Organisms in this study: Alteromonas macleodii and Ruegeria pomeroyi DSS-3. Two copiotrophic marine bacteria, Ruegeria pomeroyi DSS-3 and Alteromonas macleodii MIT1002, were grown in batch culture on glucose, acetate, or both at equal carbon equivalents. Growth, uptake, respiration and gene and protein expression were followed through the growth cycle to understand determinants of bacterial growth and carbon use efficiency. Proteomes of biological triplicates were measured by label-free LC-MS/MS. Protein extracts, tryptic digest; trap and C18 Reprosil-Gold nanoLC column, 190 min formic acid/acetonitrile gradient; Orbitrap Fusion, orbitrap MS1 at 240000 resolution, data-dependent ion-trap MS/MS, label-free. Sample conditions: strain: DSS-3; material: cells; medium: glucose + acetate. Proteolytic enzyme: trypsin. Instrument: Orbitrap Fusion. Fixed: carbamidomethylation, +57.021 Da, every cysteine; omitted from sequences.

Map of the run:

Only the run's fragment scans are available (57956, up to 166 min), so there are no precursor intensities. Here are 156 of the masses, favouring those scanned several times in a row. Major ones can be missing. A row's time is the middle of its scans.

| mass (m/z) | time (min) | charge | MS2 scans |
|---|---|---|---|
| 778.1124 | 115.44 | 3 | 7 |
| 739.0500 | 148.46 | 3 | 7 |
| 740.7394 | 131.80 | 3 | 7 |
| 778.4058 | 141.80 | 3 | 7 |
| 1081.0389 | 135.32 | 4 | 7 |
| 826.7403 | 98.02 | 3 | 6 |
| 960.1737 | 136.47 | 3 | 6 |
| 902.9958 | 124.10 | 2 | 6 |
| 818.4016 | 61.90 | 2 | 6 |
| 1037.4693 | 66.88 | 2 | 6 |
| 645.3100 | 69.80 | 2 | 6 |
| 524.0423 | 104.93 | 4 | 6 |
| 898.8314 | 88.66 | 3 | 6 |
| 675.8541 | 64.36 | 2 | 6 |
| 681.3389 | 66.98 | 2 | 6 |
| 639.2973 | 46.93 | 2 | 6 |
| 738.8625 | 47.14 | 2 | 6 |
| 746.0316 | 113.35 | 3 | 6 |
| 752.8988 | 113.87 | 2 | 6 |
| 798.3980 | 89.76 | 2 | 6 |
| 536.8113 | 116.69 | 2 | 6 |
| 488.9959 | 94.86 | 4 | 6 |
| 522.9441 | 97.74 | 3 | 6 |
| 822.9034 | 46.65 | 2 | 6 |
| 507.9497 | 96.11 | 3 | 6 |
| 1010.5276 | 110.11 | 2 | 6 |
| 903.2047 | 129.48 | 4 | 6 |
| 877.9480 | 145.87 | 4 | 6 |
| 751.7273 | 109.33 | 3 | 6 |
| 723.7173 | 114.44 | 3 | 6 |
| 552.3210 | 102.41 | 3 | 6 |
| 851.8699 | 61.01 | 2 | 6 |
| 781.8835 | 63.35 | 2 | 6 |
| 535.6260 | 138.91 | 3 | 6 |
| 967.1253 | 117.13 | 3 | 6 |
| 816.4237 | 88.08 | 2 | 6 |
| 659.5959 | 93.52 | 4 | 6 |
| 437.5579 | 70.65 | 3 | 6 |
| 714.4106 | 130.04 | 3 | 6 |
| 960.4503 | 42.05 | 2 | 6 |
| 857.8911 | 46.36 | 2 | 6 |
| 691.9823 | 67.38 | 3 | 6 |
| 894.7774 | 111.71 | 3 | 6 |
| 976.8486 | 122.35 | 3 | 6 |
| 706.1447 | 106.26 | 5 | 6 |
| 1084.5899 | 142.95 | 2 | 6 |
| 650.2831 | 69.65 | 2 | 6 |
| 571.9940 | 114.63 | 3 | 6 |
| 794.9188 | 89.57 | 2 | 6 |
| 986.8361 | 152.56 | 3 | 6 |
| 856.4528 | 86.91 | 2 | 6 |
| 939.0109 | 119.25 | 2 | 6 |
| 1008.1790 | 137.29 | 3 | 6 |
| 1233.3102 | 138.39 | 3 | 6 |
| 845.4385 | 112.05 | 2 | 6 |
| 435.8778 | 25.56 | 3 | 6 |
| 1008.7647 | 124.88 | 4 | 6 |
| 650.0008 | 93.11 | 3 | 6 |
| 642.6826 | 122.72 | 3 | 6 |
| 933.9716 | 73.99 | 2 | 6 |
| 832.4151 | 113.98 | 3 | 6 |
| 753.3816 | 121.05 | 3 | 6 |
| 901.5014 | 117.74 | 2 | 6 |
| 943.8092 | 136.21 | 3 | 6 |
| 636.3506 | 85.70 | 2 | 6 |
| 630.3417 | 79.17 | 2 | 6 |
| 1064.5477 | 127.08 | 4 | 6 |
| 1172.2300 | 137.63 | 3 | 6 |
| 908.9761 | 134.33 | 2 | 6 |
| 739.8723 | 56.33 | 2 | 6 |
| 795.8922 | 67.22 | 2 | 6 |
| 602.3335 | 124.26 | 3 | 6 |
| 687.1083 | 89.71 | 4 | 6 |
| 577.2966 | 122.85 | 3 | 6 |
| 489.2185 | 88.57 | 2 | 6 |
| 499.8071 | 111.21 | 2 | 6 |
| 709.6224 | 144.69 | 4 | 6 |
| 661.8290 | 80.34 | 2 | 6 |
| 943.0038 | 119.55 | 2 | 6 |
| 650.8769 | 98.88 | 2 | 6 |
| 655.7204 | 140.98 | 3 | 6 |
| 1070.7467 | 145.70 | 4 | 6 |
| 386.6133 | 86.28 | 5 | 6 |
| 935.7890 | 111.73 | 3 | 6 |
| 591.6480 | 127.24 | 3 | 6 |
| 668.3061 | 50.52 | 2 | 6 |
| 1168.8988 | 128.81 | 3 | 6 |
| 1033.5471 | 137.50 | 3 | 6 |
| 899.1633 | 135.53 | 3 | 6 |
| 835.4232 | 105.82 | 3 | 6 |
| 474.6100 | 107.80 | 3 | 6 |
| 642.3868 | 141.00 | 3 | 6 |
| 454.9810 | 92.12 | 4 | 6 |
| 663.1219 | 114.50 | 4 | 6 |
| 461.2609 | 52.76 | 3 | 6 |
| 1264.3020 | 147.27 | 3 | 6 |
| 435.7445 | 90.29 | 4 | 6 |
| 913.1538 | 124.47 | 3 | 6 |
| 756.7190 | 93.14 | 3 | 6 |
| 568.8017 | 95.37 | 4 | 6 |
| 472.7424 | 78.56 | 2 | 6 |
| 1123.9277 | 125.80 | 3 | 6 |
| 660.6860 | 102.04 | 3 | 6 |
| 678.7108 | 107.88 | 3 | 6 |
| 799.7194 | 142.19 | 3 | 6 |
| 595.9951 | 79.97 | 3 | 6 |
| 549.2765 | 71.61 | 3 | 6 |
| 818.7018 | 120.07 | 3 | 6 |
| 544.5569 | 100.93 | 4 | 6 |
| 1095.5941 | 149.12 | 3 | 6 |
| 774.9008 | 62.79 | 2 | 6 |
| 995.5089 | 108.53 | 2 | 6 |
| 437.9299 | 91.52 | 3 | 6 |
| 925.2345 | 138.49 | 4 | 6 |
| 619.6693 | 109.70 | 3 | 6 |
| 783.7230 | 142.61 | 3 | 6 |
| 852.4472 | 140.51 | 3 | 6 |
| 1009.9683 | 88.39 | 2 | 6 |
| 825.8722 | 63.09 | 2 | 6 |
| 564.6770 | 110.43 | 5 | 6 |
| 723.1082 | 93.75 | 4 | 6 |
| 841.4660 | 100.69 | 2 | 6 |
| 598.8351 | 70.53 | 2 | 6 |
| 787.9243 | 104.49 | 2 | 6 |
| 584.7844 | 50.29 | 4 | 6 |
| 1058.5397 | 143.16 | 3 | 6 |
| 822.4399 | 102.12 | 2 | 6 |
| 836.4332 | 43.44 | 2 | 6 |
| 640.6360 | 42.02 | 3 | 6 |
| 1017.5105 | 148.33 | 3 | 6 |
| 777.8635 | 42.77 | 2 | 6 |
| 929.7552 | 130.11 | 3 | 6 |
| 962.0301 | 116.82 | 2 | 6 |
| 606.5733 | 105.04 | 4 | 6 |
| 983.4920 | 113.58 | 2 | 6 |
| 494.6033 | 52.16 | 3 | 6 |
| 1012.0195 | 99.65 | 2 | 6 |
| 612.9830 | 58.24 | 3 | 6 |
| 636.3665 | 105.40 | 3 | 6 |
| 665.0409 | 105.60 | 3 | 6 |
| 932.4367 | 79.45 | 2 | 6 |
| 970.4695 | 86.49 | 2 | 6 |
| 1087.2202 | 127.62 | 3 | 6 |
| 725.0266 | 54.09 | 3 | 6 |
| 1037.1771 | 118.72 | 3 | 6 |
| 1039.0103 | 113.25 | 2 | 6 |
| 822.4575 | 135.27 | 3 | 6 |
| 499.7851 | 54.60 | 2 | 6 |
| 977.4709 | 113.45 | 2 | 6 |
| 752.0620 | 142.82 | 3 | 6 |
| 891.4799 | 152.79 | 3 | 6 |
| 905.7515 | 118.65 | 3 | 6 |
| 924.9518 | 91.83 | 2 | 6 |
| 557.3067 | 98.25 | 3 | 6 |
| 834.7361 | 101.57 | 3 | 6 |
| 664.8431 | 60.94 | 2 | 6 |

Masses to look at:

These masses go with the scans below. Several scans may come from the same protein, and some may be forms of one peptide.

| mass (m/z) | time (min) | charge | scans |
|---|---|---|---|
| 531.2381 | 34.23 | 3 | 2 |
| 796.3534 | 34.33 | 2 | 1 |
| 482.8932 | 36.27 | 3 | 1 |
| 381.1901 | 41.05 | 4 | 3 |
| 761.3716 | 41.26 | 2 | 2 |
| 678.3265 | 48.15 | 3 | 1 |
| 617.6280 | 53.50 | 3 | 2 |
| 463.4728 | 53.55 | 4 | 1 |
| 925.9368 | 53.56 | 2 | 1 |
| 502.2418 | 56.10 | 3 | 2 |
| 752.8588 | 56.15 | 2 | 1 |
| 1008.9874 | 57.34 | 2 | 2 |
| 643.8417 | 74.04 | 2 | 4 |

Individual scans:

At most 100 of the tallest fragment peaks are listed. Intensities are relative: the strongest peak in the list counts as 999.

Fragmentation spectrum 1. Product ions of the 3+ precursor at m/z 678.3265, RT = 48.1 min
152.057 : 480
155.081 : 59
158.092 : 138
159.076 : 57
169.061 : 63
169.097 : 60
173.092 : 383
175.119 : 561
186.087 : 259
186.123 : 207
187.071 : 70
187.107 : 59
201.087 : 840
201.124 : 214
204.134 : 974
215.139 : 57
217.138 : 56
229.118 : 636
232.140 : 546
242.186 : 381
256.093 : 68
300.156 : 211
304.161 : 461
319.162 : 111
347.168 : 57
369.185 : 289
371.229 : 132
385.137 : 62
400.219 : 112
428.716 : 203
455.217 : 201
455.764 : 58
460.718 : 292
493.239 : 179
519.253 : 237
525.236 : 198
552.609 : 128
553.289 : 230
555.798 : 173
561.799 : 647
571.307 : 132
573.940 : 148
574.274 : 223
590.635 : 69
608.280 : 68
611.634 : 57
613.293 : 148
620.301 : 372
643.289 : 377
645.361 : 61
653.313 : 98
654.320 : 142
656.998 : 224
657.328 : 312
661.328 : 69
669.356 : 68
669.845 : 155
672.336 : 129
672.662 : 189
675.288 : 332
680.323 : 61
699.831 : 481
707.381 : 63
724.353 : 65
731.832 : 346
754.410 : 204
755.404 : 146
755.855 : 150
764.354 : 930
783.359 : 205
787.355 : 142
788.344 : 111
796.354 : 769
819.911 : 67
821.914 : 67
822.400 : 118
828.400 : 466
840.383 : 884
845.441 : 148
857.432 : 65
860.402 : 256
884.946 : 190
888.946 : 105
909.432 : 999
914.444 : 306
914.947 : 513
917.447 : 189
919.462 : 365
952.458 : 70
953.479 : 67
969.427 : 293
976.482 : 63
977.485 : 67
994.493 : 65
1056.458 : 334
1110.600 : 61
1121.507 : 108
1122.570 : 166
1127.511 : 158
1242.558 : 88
Fragment assignments:
m/z 175.119: y(1) +R
m/z 304.161: y(2) +E
m/z 460.718: y(7)²⁺
m/z 525.236: y(8)²⁺ +E
m/z 675.288: y(11)²⁺ +AND
m/z 731.832: y(12)²⁺ +I
m/z 796.354: y(13)²⁺ +E
m/z 860.402: y(14)²⁺ +K
m/z 573.940: y(14)³⁺
m/z 611.634: y(15)³⁺ +L
m/z 201.087: b(2) +AE
m/z 571.307: b(5) +LKE
m/z 158.092: y(1)-NH3
m/z 613.293: y(5)-CH4SO
m/z 428.716: y(7)-CH4SO²⁺
m/z 493.239: y(8)-CH4SO²⁺
m/z 643.289: y(11)-CH4SO²⁺
m/z 699.831: y(12)-CH4SO²⁺
m/z 764.354: y(13)-CH4SO²⁺
m/z 787.355: y(13)-H2O²⁺
m/z 828.400: y(14)-CH4SO²⁺
m/z 173.092: a(2)
m/z 371.229: internal ELK
m/z 574.274: y(14)³⁺ M+1
Shortlist:
1. AELKEIANDESRPM(+15.99)EER - 99%
Protein: Small ribosomal subunit protein uS14 (rpsN, Q5LW45)
Likely interfering peptide: ANAHFRPDPDRPPLGADGK (3+), giving b(2) 186.087, y(2) 204.134, y(3) 319.162, y(8) 754.410, b(8) 909.432, b(10) 1121.507

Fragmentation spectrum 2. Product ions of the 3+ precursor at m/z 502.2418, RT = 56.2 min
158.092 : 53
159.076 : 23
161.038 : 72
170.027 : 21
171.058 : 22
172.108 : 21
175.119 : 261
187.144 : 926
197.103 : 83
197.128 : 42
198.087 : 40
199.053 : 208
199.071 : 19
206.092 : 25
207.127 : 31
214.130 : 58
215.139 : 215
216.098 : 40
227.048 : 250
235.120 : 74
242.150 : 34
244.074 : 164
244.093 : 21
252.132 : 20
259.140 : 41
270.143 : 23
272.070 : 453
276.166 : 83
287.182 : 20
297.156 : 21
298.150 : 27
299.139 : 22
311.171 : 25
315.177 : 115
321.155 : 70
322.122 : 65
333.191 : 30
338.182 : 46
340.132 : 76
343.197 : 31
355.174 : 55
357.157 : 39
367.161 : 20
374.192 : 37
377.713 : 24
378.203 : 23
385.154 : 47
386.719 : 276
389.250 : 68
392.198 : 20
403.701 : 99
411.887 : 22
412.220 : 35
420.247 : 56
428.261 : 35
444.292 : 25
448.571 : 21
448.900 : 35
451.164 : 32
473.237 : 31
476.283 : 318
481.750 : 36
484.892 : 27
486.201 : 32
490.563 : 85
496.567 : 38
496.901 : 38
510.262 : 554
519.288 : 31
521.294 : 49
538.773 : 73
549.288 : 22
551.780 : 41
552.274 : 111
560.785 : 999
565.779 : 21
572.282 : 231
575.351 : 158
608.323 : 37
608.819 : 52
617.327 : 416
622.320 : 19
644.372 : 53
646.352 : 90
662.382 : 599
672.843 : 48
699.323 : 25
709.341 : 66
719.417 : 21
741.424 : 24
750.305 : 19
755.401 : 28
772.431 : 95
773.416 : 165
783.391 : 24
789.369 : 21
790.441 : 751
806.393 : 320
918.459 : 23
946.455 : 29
Fragment assignments:
m/z 175.119: y(1) +R
m/z 338.182: y(2) +Y
m/z 572.282: y(4) +AY
m/z 709.341: y(5) +H
m/z 355.174: y(5)²⁺
m/z 806.393: y(6) +P
m/z 403.701: y(6)²⁺
m/z 481.750: y(7)²⁺ +R
m/z 510.262: y(8)²⁺ +G
m/z 560.785: y(9)²⁺ +T
m/z 374.192: y(9)³⁺
m/z 617.327: y(10)²⁺ +L
m/z 411.887: y(10)³⁺
m/z 672.843: y(11)²⁺ +Q(-17.03)
m/z 448.900: y(11)³⁺
m/z 272.070: b(2) +CQ(-17.03)
m/z 385.154: b(3) +L
m/z 486.201: b(4) +T
m/z 699.323: b(6) +GR
m/z 158.092: y(1)-NH3
m/z 321.155: y(2)-NH3
m/z 789.369: y(6)-NH3
m/z 473.237: y(7)-NH3²⁺
m/z 551.780: y(9)-H2O²⁺
m/z 552.274: y(9)-NH3²⁺
m/z 608.323: y(10)-H2O²⁺
m/z 608.819: y(10)-NH3²⁺
m/z 244.074: a(2)
m/z 357.157: a(3)
m/z 496.567: parent-NH3³⁺
m/z 159.076: internal TG
m/z 187.144: internal LT-CO
m/z 197.128: internal LT-H2O
m/z 214.130: internal GR
m/z 215.139: internal LT
m/z 235.120: internal PH
m/z 315.177: internal TGR
m/z 428.261: internal LTGR
m/z 496.901: parent-NH3³⁺ M+1
Shortlist:
1. CQ(-17.03)LTGRPHAYYR - 90%
Protein: Small ribosomal subunit protein uS14 (rpsN, Q5LW45)

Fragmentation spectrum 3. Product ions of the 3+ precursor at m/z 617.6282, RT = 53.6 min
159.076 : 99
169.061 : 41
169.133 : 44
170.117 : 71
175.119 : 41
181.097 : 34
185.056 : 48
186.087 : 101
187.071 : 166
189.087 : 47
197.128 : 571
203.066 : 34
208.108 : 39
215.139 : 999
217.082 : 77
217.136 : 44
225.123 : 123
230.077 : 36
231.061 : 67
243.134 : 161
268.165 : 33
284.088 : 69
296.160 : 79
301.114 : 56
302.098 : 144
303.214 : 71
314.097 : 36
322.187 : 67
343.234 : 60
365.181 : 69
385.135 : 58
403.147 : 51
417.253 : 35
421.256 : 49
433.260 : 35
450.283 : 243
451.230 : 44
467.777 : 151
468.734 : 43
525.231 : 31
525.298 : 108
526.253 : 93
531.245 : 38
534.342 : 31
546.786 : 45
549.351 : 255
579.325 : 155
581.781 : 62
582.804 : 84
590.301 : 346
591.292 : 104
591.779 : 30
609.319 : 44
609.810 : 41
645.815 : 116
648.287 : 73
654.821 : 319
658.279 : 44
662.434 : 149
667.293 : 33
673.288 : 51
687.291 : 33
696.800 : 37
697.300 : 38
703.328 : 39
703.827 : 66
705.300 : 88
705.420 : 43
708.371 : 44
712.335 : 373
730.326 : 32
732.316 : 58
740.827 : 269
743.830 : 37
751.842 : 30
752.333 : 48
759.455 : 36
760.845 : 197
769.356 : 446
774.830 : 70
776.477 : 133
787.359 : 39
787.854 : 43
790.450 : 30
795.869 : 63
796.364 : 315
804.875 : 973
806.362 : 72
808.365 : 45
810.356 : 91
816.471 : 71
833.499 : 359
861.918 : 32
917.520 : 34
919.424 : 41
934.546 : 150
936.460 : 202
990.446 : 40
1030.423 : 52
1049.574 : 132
Fragment assignments:
m/z 450.283: y(3) +RFK
m/z 579.325: y(4) +E
m/z 708.371: y(5) +E
m/z 936.460: y(7) +PM
m/z 468.734: y(7)²⁺
m/z 546.786: y(8)²⁺ +R
m/z 590.301: y(9)²⁺ +S
m/z 654.821: y(10)²⁺ +E
m/z 712.335: y(11)²⁺ +D
m/z 769.356: y(12)²⁺ +N
m/z 804.875: y(13)²⁺ +A
m/z 243.134: b(2) +EI
m/z 433.260: y(3)-NH3
m/z 645.815: y(10)-H2O²⁺
m/z 703.328: y(11)-H2O²⁺
m/z 703.827: y(11)-NH3²⁺
m/z 760.845: y(12)-NH3²⁺
m/z 795.869: y(13)-H2O²⁺
m/z 796.364: y(13)-NH3²⁺
m/z 225.123: b(2)-H2O
m/z 296.160: b(3)-H2O
m/z 525.231: b(5)-H2O
m/z 215.139: a(2)
m/z 186.087: internal AN
m/z 189.087: internal ES-CO
m/z 217.082: internal ES
m/z 230.077: internal ND
m/z 301.114: internal AND
Shortlist:
1. EIANDESRPMEERFK - 98%
Protein: Small ribosomal subunit protein uS14 (rpsN, Q5LW45)
Likely interfering peptide: ADDTGNLVFRK (2+), giving b(2) 187.071, b(3) 302.098, y(2) 303.214, b(4) 403.147, y(4) 549.351, y(5) 662.434, b(7) 687.291, y(6) 776.477, y(7) 833.499, y(8) 934.546, y(9) 1049.574

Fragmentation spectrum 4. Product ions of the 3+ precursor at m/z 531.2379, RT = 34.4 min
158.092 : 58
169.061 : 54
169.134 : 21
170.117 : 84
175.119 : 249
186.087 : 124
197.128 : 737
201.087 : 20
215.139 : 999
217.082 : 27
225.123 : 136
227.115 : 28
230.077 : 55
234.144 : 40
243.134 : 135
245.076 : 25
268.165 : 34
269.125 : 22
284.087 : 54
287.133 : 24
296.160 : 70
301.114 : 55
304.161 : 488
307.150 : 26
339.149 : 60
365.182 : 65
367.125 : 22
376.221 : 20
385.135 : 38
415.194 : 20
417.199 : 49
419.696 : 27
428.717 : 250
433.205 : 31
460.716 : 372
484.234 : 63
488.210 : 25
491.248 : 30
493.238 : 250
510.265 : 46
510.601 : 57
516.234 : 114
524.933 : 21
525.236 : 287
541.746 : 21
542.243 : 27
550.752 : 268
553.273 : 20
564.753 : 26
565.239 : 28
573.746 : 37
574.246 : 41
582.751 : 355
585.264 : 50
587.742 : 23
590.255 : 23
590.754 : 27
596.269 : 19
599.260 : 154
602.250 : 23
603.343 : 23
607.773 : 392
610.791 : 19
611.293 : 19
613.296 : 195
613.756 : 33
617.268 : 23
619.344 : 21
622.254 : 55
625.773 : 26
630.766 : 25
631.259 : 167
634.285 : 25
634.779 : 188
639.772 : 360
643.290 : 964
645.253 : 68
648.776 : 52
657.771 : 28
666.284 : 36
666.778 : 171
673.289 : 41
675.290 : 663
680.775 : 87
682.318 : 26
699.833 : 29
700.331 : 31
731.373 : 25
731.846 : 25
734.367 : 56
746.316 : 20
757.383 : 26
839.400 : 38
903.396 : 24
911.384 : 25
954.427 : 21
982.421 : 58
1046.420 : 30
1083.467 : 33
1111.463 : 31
Compared with scan 1, the neutral mass is about 441.27 Da lighter. The peaks in common include scan 1's y(1), y(2), y(7)²⁺, y(8)²⁺ and y(11)²⁺. Moved by the same mass, divided by the ion's charge: scan 1's y(14)²⁺ to 639.772 (y(10)²⁺ here).
Fragment assignments:
m/z 175.119: y(1) +R
m/z 304.161: y(2) +E
m/z 433.205: y(3) +E
m/z 339.149: y(5)²⁺ +PM(+15.99)
m/z 417.199: y(6)²⁺ +R
m/z 460.716: y(7)²⁺ +S
m/z 525.236: y(8)²⁺ +E
m/z 582.751: y(9)²⁺ +D
m/z 639.772: y(10)²⁺ +N
m/z 675.290: y(11)²⁺ +A
m/z 243.134: b(2) +EI
m/z 158.092: y(1)-NH3
m/z 287.133: y(2)-NH3
m/z 415.194: y(3)-H2O
m/z 613.296: y(5)-CH4SO
m/z 307.150: y(5)-CH4SO²⁺
m/z 903.396: y(7)-NH3
m/z 428.717: y(7)-CH4SO²⁺
m/z 493.238: y(8)-CH4SO²⁺
m/z 516.234: y(8)-H2O²⁺
m/z 550.752: y(9)-CH4SO²⁺
m/z 573.746: y(9)-H2O²⁺
m/z 607.773: y(10)-CH4SO²⁺
m/z 630.766: y(10)-H2O²⁺
m/z 631.259: y(10)-NH3²⁺
m/z 643.290: y(11)-CH4SO²⁺
m/z 666.284: y(11)-H2O²⁺
m/z 666.778: y(11)-NH3²⁺
m/z 225.123: b(2)-H2O
m/z 296.160: b(3)-H2O
m/z 215.139: a(2)
m/z 186.087: internal AN
m/z 217.082: internal ES
m/z 230.077: internal ND
m/z 245.076: internal DE
m/z 301.114: internal AND
m/z 488.210: internal DESR
m/z 574.246: y(9)-H2O²⁺ M+1
Shortlist:
1. EIANDESRPM(+15.99)EER - 99%
Protein: Small ribosomal subunit protein uS14 (rpsN, Q5LW45)

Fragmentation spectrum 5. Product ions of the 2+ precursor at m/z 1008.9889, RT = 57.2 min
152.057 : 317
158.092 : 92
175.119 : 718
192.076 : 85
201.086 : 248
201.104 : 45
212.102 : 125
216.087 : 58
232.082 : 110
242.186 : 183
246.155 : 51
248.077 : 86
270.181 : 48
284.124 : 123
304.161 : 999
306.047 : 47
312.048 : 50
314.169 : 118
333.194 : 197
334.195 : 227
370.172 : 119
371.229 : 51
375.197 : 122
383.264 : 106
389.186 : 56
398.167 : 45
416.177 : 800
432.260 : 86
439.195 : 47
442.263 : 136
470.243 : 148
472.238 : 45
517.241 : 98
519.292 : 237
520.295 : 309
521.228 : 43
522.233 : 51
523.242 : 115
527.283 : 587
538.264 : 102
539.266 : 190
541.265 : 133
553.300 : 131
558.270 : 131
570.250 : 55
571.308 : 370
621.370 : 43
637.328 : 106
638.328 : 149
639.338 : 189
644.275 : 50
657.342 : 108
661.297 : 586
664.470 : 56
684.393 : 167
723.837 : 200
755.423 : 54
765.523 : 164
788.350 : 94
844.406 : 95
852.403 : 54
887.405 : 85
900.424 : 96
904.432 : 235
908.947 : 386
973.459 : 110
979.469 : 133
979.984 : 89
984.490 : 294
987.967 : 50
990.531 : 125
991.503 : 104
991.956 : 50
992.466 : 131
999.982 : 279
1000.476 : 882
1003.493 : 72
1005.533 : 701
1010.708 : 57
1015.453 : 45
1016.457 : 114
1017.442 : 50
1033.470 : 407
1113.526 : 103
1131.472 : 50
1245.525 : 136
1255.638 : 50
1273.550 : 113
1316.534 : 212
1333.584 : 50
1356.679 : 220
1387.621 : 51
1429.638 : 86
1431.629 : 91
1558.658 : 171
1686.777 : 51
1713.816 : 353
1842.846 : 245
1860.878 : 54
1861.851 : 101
Compared with scan 1, the neutral mass is about 15.99 Da lighter. Shared peaks include scan 1's b(2), b(5), y(1) and y(2). Shifted by that mass, divided by the ion's charge: that scan's y(8)²⁺ to 517.241, y(12)²⁺ to 723.837, y(13)²⁺ to 788.350, y(14)²⁺ to 852.403.
Fragment assignments:
m/z 175.119: y(1) +R
m/z 304.161: y(2) +E
m/z 661.297: y(5) +PME
m/z 904.432: y(7) +SR
m/z 1033.470: y(8) +E
m/z 517.241: y(8)²⁺
m/z 1333.584: y(11) +AND
m/z 723.837: y(12)²⁺ +I
m/z 788.350: y(13)²⁺ +E
m/z 852.403: y(14)²⁺ +K
m/z 908.947: y(15)²⁺ +L
m/z 973.459: y(16)²⁺ +E
m/z 201.086: b(2) +AE
m/z 314.169: b(3) +L
m/z 442.263: b(4) +K
m/z 571.308: b(5) +E
m/z 684.393: b(6) +I
m/z 755.423: b(7) +A
m/z 984.490: b(9) +ND
m/z 1113.526: b(10) +E
m/z 1356.679: b(12) +SR
m/z 1713.816: b(15) +PME
m/z 1842.846: b(16) +E
m/z 158.092: y(1)-NH3
m/z 416.177: y(3)-NH3
m/z 644.275: y(5)-NH3
m/z 887.405: y(7)-NH3
m/z 1015.453: y(8)-H2O
m/z 1016.457: y(8)-NH3
m/z 1131.472: y(9)-NH3
m/z 1245.525: y(10)-NH3
m/z 1316.534: y(11)-NH3
m/z 1429.638: y(12)-NH3
m/z 1558.658: y(13)-NH3
m/z 1686.777: y(14)-NH3
m/z 900.424: y(15)-NH3²⁺
m/z 553.300: b(5)-H2O
m/z 999.982: parent-H2O²⁺
m/z 1000.476: parent-NH3²⁺
m/z 242.186: internal LK
m/z 371.229: internal ELK
Shortlist:
1. AELKEIANDESRPMEER - 99%
Protein: Small ribosomal subunit protein uS14 (rpsN, Q5LW45)

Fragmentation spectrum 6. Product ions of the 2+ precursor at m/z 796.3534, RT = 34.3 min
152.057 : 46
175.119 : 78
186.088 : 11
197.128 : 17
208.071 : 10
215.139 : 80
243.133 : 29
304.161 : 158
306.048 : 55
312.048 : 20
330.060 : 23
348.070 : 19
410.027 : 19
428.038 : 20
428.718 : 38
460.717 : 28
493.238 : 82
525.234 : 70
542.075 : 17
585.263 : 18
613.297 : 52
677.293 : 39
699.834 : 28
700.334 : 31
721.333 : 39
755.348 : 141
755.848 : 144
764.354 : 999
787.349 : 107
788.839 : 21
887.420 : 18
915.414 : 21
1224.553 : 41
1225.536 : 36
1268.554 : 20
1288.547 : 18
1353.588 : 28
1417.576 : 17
Same neutral mass as scan 4, in a different charge state and at about the same time. Shared peaks include that scan's b(2), y(1), y(2), y(7)²⁺ and y(8)²⁺.
Fragment assignments:
m/z 175.119: y(1) +R
m/z 304.161: y(2) +E
m/z 677.293: y(5) +PM(+15.99)E
m/z 460.717: y(7)²⁺ +SR
m/z 525.234: y(8)²⁺ +E
m/z 243.133: b(2) +EI
m/z 915.414: b(8)
m/z 1288.547: b(11) +PM(+15.99)E
m/z 1417.576: b(12) +E
m/z 613.297: y(5)-CH4SO
m/z 428.718: y(7)-CH4SO²⁺
m/z 493.238: y(8)-CH4SO²⁺
m/z 1224.553: b(11)-CH4SO
m/z 1353.588: b(12)-CH4SO
m/z 215.139: a(2)
m/z 887.420: a(8)
m/z 764.354: parent-CH4SO²⁺
m/z 787.349: parent-H2O²⁺
Shortlist:
1. EIANDESRPM(+15.99)EER - 99%
Protein: Small ribosomal subunit protein uS14 (rpsN, Q5LW45)

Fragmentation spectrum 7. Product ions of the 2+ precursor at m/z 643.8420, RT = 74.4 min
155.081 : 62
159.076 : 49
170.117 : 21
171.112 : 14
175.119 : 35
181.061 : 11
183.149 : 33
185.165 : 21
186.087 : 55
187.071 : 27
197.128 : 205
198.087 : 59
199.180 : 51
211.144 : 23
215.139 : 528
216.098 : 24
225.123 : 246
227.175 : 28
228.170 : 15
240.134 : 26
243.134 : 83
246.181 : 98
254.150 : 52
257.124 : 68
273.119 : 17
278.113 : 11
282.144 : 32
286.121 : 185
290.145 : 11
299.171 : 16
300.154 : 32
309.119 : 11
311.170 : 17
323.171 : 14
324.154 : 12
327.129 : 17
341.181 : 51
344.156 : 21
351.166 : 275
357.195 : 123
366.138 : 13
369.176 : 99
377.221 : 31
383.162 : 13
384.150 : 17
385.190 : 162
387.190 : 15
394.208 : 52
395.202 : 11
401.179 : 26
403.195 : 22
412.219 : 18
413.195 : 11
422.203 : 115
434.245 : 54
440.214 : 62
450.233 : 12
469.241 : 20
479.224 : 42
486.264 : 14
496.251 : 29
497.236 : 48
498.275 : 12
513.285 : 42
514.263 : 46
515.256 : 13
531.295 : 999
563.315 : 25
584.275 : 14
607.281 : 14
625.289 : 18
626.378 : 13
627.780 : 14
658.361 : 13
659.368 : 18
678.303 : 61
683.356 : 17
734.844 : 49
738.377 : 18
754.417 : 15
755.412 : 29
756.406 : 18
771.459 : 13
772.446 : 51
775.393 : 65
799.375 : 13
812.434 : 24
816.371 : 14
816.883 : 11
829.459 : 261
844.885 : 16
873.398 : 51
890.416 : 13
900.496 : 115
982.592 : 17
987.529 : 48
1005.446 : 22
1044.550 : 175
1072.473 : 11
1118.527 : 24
Fragment assignments:
m/z 246.181: y(2) +VK
m/z 377.221: y(3) +M
m/z 434.245: y(4) +G
m/z 531.295: y(5) +P
m/z 829.459: y(8) +GQI
m/z 900.496: y(9) +A
m/z 987.529: y(10) +S
m/z 1044.550: y(11) +G
m/z 243.134: b(2) +EL
m/z 300.154: b(3) +G
m/z 387.190: b(4) +S
m/z 228.170: y(2)-H2O
m/z 755.412: y(7)-NH3
m/z 812.434: y(8)-NH3
m/z 225.123: b(2)-H2O
m/z 282.144: b(3)-H2O
m/z 369.176: b(4)-H2O
m/z 440.214: b(5)-H2O
m/z 497.236: b(6)-H2O
m/z 625.289: b(7)-H2O
m/z 738.377: b(8)-H2O
m/z 215.139: a(2)
m/z 155.081: internal PG
m/z 159.076: internal SA
m/z 171.112: internal LG
m/z 183.149: internal IP-CO
m/z 186.087: internal GQ
m/z 198.087: internal GSA-H2O
m/z 211.144: internal IP
m/z 216.098: internal GSA
m/z 257.124: internal AGQ
m/z 273.119: internal GSAG
m/z 286.121: internal PGM
m/z 299.171: internal GQI
m/z 344.156: internal SAGQ
m/z 385.190: internal PGMV
Shortlist:
1. ELGSAGQIPGMVK - 99%
Protein: Small ribosomal subunit protein uS14 (rpsN, Q5LW45)

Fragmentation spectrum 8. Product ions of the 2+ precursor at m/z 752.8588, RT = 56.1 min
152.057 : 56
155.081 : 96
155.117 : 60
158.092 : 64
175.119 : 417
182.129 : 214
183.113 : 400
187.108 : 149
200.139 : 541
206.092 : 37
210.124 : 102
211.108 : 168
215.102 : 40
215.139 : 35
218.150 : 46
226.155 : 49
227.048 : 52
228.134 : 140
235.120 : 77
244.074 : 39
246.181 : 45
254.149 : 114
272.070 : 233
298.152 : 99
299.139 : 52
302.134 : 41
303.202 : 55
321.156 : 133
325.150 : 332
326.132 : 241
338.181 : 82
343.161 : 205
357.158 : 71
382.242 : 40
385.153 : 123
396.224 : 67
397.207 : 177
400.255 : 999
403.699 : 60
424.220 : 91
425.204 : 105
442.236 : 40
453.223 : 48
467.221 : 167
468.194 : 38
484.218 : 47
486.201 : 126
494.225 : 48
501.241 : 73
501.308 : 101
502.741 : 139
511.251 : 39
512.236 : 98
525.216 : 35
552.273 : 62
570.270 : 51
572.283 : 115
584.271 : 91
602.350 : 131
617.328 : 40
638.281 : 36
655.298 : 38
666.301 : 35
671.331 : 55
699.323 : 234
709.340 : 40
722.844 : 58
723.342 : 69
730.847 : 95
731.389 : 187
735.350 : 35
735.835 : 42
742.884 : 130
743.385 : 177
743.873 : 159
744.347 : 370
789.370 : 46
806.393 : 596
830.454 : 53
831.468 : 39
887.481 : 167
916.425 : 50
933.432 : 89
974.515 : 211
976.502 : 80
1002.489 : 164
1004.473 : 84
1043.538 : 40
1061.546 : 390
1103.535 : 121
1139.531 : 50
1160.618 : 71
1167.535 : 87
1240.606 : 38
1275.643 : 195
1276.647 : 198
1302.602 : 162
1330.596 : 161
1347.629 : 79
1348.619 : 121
The same neutral mass as scan 2, in a different charge state and at about the same time. Recurring here: scan 2's b(6), y(1), y(2), y(4), y(5), y(6), y(6)²⁺ and y(10)²⁺.
Fragment assignments:
m/z 175.119: y(1) +R
m/z 338.181: y(2) +Y
m/z 501.241: y(3) +Y
m/z 572.283: y(4) +A
m/z 709.340: y(5) +H
m/z 806.393: y(6) +P
m/z 403.699: y(6)²⁺
m/z 617.328: y(10)²⁺
m/z 272.070: b(2) +CQ(-17.03)
m/z 385.153: b(3) +L
m/z 486.201: b(4) +T
m/z 699.323: b(6) +GR
m/z 933.432: b(8) +PH
m/z 467.221: b(8)²⁺
m/z 1004.473: b(9) +A
m/z 502.741: b(9)²⁺
m/z 1167.535: b(10) +Y
m/z 584.271: b(10)²⁺
m/z 1330.596: b(11) +Y
m/z 158.092: y(1)-NH3
m/z 321.156: y(2)-NH3
m/z 484.218: y(3)-NH3
m/z 789.370: y(6)-NH3
m/z 1002.489: y(8)-NH3
m/z 1103.535: y(9)-NH3
m/z 552.273: y(9)-NH3²⁺
m/z 468.194: b(4)-H2O
m/z 525.216: b(5)-H2O
m/z 494.225: b(9)-NH3²⁺
m/z 244.074: a(2)
m/z 357.158: a(3)
m/z 671.331: a(6)
m/z 1302.602: a(11)
m/z 744.347: parent-NH3²⁺
Shortlist:
1. CQ(-17.03)LTGRPHAYYR - 90%
Protein: Small ribosomal subunit protein uS14 (rpsN, Q5LW45)

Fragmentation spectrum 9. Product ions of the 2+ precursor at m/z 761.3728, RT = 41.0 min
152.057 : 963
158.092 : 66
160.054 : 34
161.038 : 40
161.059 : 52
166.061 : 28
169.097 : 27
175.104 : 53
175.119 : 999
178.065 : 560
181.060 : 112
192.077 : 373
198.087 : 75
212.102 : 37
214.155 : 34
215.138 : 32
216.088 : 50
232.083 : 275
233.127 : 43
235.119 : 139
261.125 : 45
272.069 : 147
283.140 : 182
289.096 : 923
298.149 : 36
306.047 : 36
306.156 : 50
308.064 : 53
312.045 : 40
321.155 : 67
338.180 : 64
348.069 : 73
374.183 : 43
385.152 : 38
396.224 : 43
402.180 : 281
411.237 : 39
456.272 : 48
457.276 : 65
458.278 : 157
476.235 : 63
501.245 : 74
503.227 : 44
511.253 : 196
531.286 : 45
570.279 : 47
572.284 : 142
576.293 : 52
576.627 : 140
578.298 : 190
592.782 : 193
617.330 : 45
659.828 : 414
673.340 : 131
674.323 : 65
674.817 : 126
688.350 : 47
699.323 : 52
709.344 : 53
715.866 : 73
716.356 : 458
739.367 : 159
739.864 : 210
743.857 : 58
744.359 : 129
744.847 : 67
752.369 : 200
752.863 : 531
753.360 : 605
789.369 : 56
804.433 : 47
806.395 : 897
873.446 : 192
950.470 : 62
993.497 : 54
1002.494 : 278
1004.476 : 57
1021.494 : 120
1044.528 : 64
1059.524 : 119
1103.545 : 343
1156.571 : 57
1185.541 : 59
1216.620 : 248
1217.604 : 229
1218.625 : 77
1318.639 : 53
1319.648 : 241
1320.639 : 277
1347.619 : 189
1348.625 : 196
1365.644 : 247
Against scan 2, the neutral mass is about 17.03 Da heavier. Shared peaks include that scan's y(1), y(2), y(4), y(5), y(6) and y(10)²⁺. Shifted by that mass: that scan's b(2) to 289.096, b(3) to 402.180, b(4) to 503.227, b(6) to 716.356.
Fragment assignments:
m/z 175.119: y(1) +R
m/z 338.180: y(2) +Y
m/z 501.245: y(3) +Y
m/z 572.284: y(4) +A
m/z 709.344: y(5) +H
m/z 806.395: y(6) +P
m/z 617.330: y(10)²⁺
m/z 289.096: b(2) +CQ
m/z 402.180: b(3) +L
m/z 503.227: b(4) +T
m/z 716.356: b(6) +GR
m/z 950.470: b(8) +PH
m/z 1021.494: b(9) +A
m/z 511.253: b(9)²⁺
m/z 592.782: b(10)²⁺ +Y
m/z 1347.619: b(11) +Y
m/z 674.323: b(11)²⁺
m/z 158.092: y(1)-NH3
m/z 321.155: y(2)-NH3
m/z 789.369: y(6)-NH3
m/z 1002.494: y(8)-NH3
m/z 1103.545: y(9)-NH3
m/z 1216.620: y(10)-NH3
m/z 272.069: b(2)-NH3
m/z 385.152: b(3)-NH3
m/z 699.323: b(6)-NH3
m/z 1004.476: b(9)-NH3
m/z 374.183: a(3)
m/z 752.369: parent-H2O²⁺
m/z 752.863: parent-NH3²⁺
m/z 215.138: internal LT
m/z 235.119: internal PH
m/z 306.156: internal PHA
m/z 753.360: parent-NH3²⁺ M+1
m/z 1348.625: b(11) M+1
Shortlist:
1. CQLTGRPHAYYR - 99%
Protein: Small ribosomal subunit protein uS14 (rpsN, Q5LW45)

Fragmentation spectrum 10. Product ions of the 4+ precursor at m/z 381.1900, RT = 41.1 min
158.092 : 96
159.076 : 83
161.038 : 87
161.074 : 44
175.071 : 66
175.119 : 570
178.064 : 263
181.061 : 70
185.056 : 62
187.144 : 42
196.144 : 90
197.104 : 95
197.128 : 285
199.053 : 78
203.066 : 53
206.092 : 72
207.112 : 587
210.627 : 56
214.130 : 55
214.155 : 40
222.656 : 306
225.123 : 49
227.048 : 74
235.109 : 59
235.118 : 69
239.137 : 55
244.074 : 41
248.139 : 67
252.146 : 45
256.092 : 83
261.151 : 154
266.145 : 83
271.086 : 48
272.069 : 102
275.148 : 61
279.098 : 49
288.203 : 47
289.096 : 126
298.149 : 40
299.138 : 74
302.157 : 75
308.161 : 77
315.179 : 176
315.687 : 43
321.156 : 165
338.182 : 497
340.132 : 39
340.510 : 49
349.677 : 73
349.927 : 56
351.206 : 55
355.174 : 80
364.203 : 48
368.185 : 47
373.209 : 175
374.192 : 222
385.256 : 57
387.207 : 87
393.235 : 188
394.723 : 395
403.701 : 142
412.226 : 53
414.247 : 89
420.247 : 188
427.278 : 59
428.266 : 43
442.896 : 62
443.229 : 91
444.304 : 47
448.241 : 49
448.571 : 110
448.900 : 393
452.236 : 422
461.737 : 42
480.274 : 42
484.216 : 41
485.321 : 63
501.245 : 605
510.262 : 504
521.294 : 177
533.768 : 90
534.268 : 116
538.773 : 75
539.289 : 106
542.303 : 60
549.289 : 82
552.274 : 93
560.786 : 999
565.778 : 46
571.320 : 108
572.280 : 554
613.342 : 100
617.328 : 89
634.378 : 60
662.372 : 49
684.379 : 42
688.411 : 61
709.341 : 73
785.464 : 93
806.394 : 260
Same neutral mass as scan 9, at another charge and at about the same time. The peaks in common include scan 9's b(2), y(1), y(2), y(3), y(4), y(5), y(6) and y(10)²⁺.
Fragment assignments:
m/z 175.119: y(1) +R
m/z 338.182: y(2) +Y
m/z 501.245: y(3) +Y
m/z 572.280: y(4) +A
m/z 709.341: y(5) +H
m/z 355.174: y(5)²⁺
m/z 806.394: y(6) +P
m/z 403.701: y(6)²⁺
m/z 510.262: y(8)²⁺ +GR
m/z 340.510: y(8)³⁺
m/z 560.786: y(9)²⁺ +T
m/z 374.192: y(9)³⁺
m/z 617.328: y(10)²⁺ +L
m/z 289.096: b(2) +CQ
m/z 158.092: y(1)-NH3
m/z 321.156: y(2)-NH3
m/z 484.216: y(3)-NH3
m/z 552.274: y(9)-NH3²⁺
m/z 271.086: b(2)-H2O
m/z 272.069: b(2)-NH3
m/z 349.677: b(6)-H2O²⁺
m/z 159.076: internal TG
m/z 207.112: internal AY-CO
m/z 214.130: internal GR
m/z 235.109: internal AY
m/z 235.118: internal PH
m/z 315.179: internal TGR
m/z 448.241: internal GRPH
Shortlist:
1. CQLTGRPHAYYR - 99%
Protein: Small ribosomal subunit protein uS14 (rpsN, Q5LW45)

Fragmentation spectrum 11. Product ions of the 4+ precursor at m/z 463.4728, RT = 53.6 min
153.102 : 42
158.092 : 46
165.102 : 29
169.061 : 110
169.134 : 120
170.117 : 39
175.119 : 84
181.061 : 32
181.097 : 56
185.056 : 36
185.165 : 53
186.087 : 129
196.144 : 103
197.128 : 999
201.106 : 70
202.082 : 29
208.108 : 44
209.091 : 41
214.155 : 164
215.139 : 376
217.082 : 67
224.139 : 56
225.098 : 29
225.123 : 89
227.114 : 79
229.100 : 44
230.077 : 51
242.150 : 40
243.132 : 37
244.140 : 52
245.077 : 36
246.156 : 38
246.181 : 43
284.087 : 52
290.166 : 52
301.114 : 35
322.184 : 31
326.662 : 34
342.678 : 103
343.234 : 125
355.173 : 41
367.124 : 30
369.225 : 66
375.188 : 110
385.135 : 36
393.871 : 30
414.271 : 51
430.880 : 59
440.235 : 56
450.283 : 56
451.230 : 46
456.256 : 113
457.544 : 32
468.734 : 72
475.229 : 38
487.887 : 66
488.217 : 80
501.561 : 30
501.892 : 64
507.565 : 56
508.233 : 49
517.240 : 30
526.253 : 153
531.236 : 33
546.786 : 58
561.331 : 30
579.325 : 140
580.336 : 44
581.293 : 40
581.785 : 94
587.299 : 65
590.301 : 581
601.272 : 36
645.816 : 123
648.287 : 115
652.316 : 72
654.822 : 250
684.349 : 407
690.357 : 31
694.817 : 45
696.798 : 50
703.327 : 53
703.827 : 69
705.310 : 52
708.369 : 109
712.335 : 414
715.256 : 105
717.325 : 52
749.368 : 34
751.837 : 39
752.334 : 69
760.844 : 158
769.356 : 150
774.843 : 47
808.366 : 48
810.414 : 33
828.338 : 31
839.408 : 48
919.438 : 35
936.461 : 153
Same neutral mass as scan 3, in a different charge state and at about the same time. The peaks in common include scan 3's y(5), y(7), y(7)²⁺, y(8)²⁺, y(9)²⁺, y(10)²⁺, y(11)²⁺ and y(12)²⁺.
Fragment assignments:
m/z 450.283: y(3) +RFK
m/z 579.325: y(4) +E
m/z 290.166: y(4)²⁺
m/z 708.369: y(5) +E
m/z 839.408: y(6) +M
m/z 936.461: y(7) +P
m/z 468.734: y(7)²⁺
m/z 546.786: y(8)²⁺ +R
m/z 590.301: y(9)²⁺ +S
m/z 393.871: y(9)³⁺
m/z 654.822: y(10)²⁺ +E
m/z 712.335: y(11)²⁺ +D
m/z 475.229: y(11)³⁺
m/z 769.356: y(12)²⁺ +N
m/z 243.132: b(2) +EI
m/z 690.357: y(5)-H2O
m/z 919.438: y(7)-NH3
m/z 581.293: y(9)-H2O²⁺
m/z 581.785: y(9)-NH3²⁺
m/z 645.816: y(10)-H2O²⁺
m/z 703.327: y(11)-H2O²⁺
m/z 703.827: y(11)-NH3²⁺
m/z 760.844: y(12)-NH3²⁺
m/z 225.123: b(2)-H2O
m/z 215.139: a(2)
m/z 301.114: internal AND
Shortlist:
1. EIANDESRPMEERFK - 99%
Protein: Small ribosomal subunit protein uS14 (rpsN, Q5LW45)
Likely interfering peptide: QLPMSPPR (2+), giving y(1) 175.119, b(2) 242.150, y(3) 369.225, y(4) 456.256, y(5) 587.299, y(6) 684.349

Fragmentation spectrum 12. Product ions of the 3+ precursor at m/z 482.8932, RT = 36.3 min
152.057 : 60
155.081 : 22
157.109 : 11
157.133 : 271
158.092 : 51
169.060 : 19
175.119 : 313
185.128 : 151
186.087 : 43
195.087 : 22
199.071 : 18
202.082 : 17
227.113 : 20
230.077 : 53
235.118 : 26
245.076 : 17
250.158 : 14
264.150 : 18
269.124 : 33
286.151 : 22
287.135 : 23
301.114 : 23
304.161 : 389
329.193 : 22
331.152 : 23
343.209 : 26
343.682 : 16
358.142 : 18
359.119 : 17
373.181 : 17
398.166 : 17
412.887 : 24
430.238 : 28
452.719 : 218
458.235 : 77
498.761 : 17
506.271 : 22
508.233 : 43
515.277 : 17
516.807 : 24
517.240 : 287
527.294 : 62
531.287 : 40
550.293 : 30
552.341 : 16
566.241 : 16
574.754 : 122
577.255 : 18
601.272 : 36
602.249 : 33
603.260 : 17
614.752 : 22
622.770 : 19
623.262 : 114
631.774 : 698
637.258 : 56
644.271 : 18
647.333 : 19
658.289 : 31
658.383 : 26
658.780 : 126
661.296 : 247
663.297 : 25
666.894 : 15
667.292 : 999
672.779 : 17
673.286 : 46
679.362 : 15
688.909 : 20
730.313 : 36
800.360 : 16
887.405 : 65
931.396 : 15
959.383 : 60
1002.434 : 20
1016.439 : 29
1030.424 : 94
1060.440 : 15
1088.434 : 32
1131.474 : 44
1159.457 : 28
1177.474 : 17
Relative to scan 11, this peptide measures about 404.20 Da lighter. Moved by the same mass, divided by the ion's charge: scan 11's y(4) to 175.119 (y(1) here), y(5) to 304.161 (y(2) here), y(10)²⁺ to 452.719 (y(7)²⁺ here).
Fragment assignments:
m/z 175.119: y(1) +R
m/z 304.161: y(2) +E
m/z 661.296: y(5) +PME
m/z 331.152: y(5)²⁺
m/z 452.719: y(7)²⁺ +SR
m/z 517.240: y(8)²⁺ +E
m/z 574.754: y(9)²⁺ +D
m/z 631.774: y(10)²⁺ +N
m/z 667.292: y(11)²⁺ +A
m/z 185.128: b(2) +IA
m/z 157.109: y(1)-H2O
m/z 158.092: y(1)-NH3
m/z 286.151: y(2)-H2O
m/z 287.135: y(2)-NH3
m/z 644.271: y(5)-NH3
m/z 887.405: y(7)-NH3
m/z 1016.439: y(8)-NH3
m/z 508.233: y(8)-H2O²⁺
m/z 1131.474: y(9)-NH3
m/z 566.241: y(9)-NH3²⁺
m/z 622.770: y(10)-H2O²⁺
m/z 623.262: y(10)-NH3²⁺
m/z 658.289: y(11)-H2O²⁺
m/z 658.780: y(11)-NH3²⁺
m/z 157.133: a(2)
m/z 186.087: internal AN
m/z 202.082: internal ND-CO
m/z 230.077: internal ND
m/z 245.076: internal DE
m/z 301.114: internal AND
m/z 358.142: internal PME
m/z 359.119: internal NDE
m/z 373.181: internal ESR
Shortlist:
1. IANDESRPMEER - 99%
Protein: Small ribosomal subunit protein uS14 (rpsN, Q5LW45)

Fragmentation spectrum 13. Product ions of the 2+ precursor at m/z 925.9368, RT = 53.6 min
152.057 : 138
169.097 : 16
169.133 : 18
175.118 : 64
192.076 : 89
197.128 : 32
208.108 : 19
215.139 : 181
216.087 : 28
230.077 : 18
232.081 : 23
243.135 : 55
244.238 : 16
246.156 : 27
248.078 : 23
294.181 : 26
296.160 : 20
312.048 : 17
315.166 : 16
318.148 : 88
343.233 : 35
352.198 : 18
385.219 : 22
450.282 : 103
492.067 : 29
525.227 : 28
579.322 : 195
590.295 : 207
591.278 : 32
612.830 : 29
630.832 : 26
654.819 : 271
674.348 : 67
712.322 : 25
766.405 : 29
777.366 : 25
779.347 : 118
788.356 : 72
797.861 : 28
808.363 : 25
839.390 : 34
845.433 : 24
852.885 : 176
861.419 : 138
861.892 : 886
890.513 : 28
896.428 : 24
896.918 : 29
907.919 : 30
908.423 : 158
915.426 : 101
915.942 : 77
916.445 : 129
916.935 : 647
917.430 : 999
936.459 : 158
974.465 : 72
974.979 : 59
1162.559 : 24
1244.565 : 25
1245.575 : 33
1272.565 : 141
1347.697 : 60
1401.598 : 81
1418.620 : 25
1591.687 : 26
Same neutral mass as scan 11, at another charge and at about the same time. The peaks in common include scan 11's b(2), y(3), y(4), y(7), y(9)²⁺, y(10)²⁺ and y(11)²⁺.
Fragment assignments:
m/z 294.181: y(2) +FK
m/z 450.282: y(3) +R
m/z 579.322: y(4) +E
m/z 936.459: y(7) +PME
m/z 590.295: y(9)²⁺ +SR
m/z 654.819: y(10)²⁺ +E
m/z 712.322: y(11)²⁺ +D
m/z 861.419: y(14)²⁺ +IAN
m/z 243.135: b(2) +EI
m/z 915.426: b(8)
m/z 1272.565: b(11) +PME
m/z 1401.598: b(12) +E
m/z 779.347: b(13)²⁺ +R
m/z 852.885: b(14)²⁺ +F
m/z 1162.559: y(9)-NH3
m/z 1591.687: y(13)-NH3
m/z 296.160: b(3)-H2O
m/z 525.227: b(5)-H2O
m/z 215.139: a(2)
m/z 916.935: parent-H2O²⁺
m/z 917.430: parent-NH3²⁺
m/z 230.077: internal ND
Shortlist:
1. EIANDESRPMEERFK - 99%
Protein: Small ribosomal subunit protein uS14 (rpsN, Q5LW45)

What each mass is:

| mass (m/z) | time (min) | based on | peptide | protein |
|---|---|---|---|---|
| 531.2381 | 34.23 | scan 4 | EIANDESRPM(+15.99)EER | rpsN |
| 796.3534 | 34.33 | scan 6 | EIANDESRPM(+15.99)EER | rpsN |
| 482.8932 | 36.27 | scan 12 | IANDESRPMEER | rpsN |
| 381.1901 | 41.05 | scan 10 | CQLTGRPHAYYR | rpsN |
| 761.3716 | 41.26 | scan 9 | CQLTGRPHAYYR | rpsN |
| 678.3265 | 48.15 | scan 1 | AELKEIANDESRPM(+15.99)EER | rpsN |
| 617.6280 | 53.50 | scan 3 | EIANDESRPMEERFK | rpsN |
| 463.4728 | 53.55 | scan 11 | EIANDESRPMEERFK | rpsN |
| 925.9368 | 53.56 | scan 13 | EIANDESRPMEERFK | rpsN |
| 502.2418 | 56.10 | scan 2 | CQ(-17.03)LTGRPHAYYR | rpsN |
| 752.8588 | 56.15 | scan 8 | CQ(-17.03)LTGRPHAYYR | rpsN |
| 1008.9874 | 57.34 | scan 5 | AELKEIANDESRPMEER | rpsN |
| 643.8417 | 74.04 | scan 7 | ELGSAGQIPGMVK | rpsN |

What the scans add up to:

- Scans 1, 2, 3, 4, 5, 6, 7, 8, 9, 10, 11, 12 and 13: 6 peptides of Small ribosomal subunit protein uS14 (rpsN, Q5LW45). These scans cover residues 25-43, 64-75 and 86-98 of its 101 residues.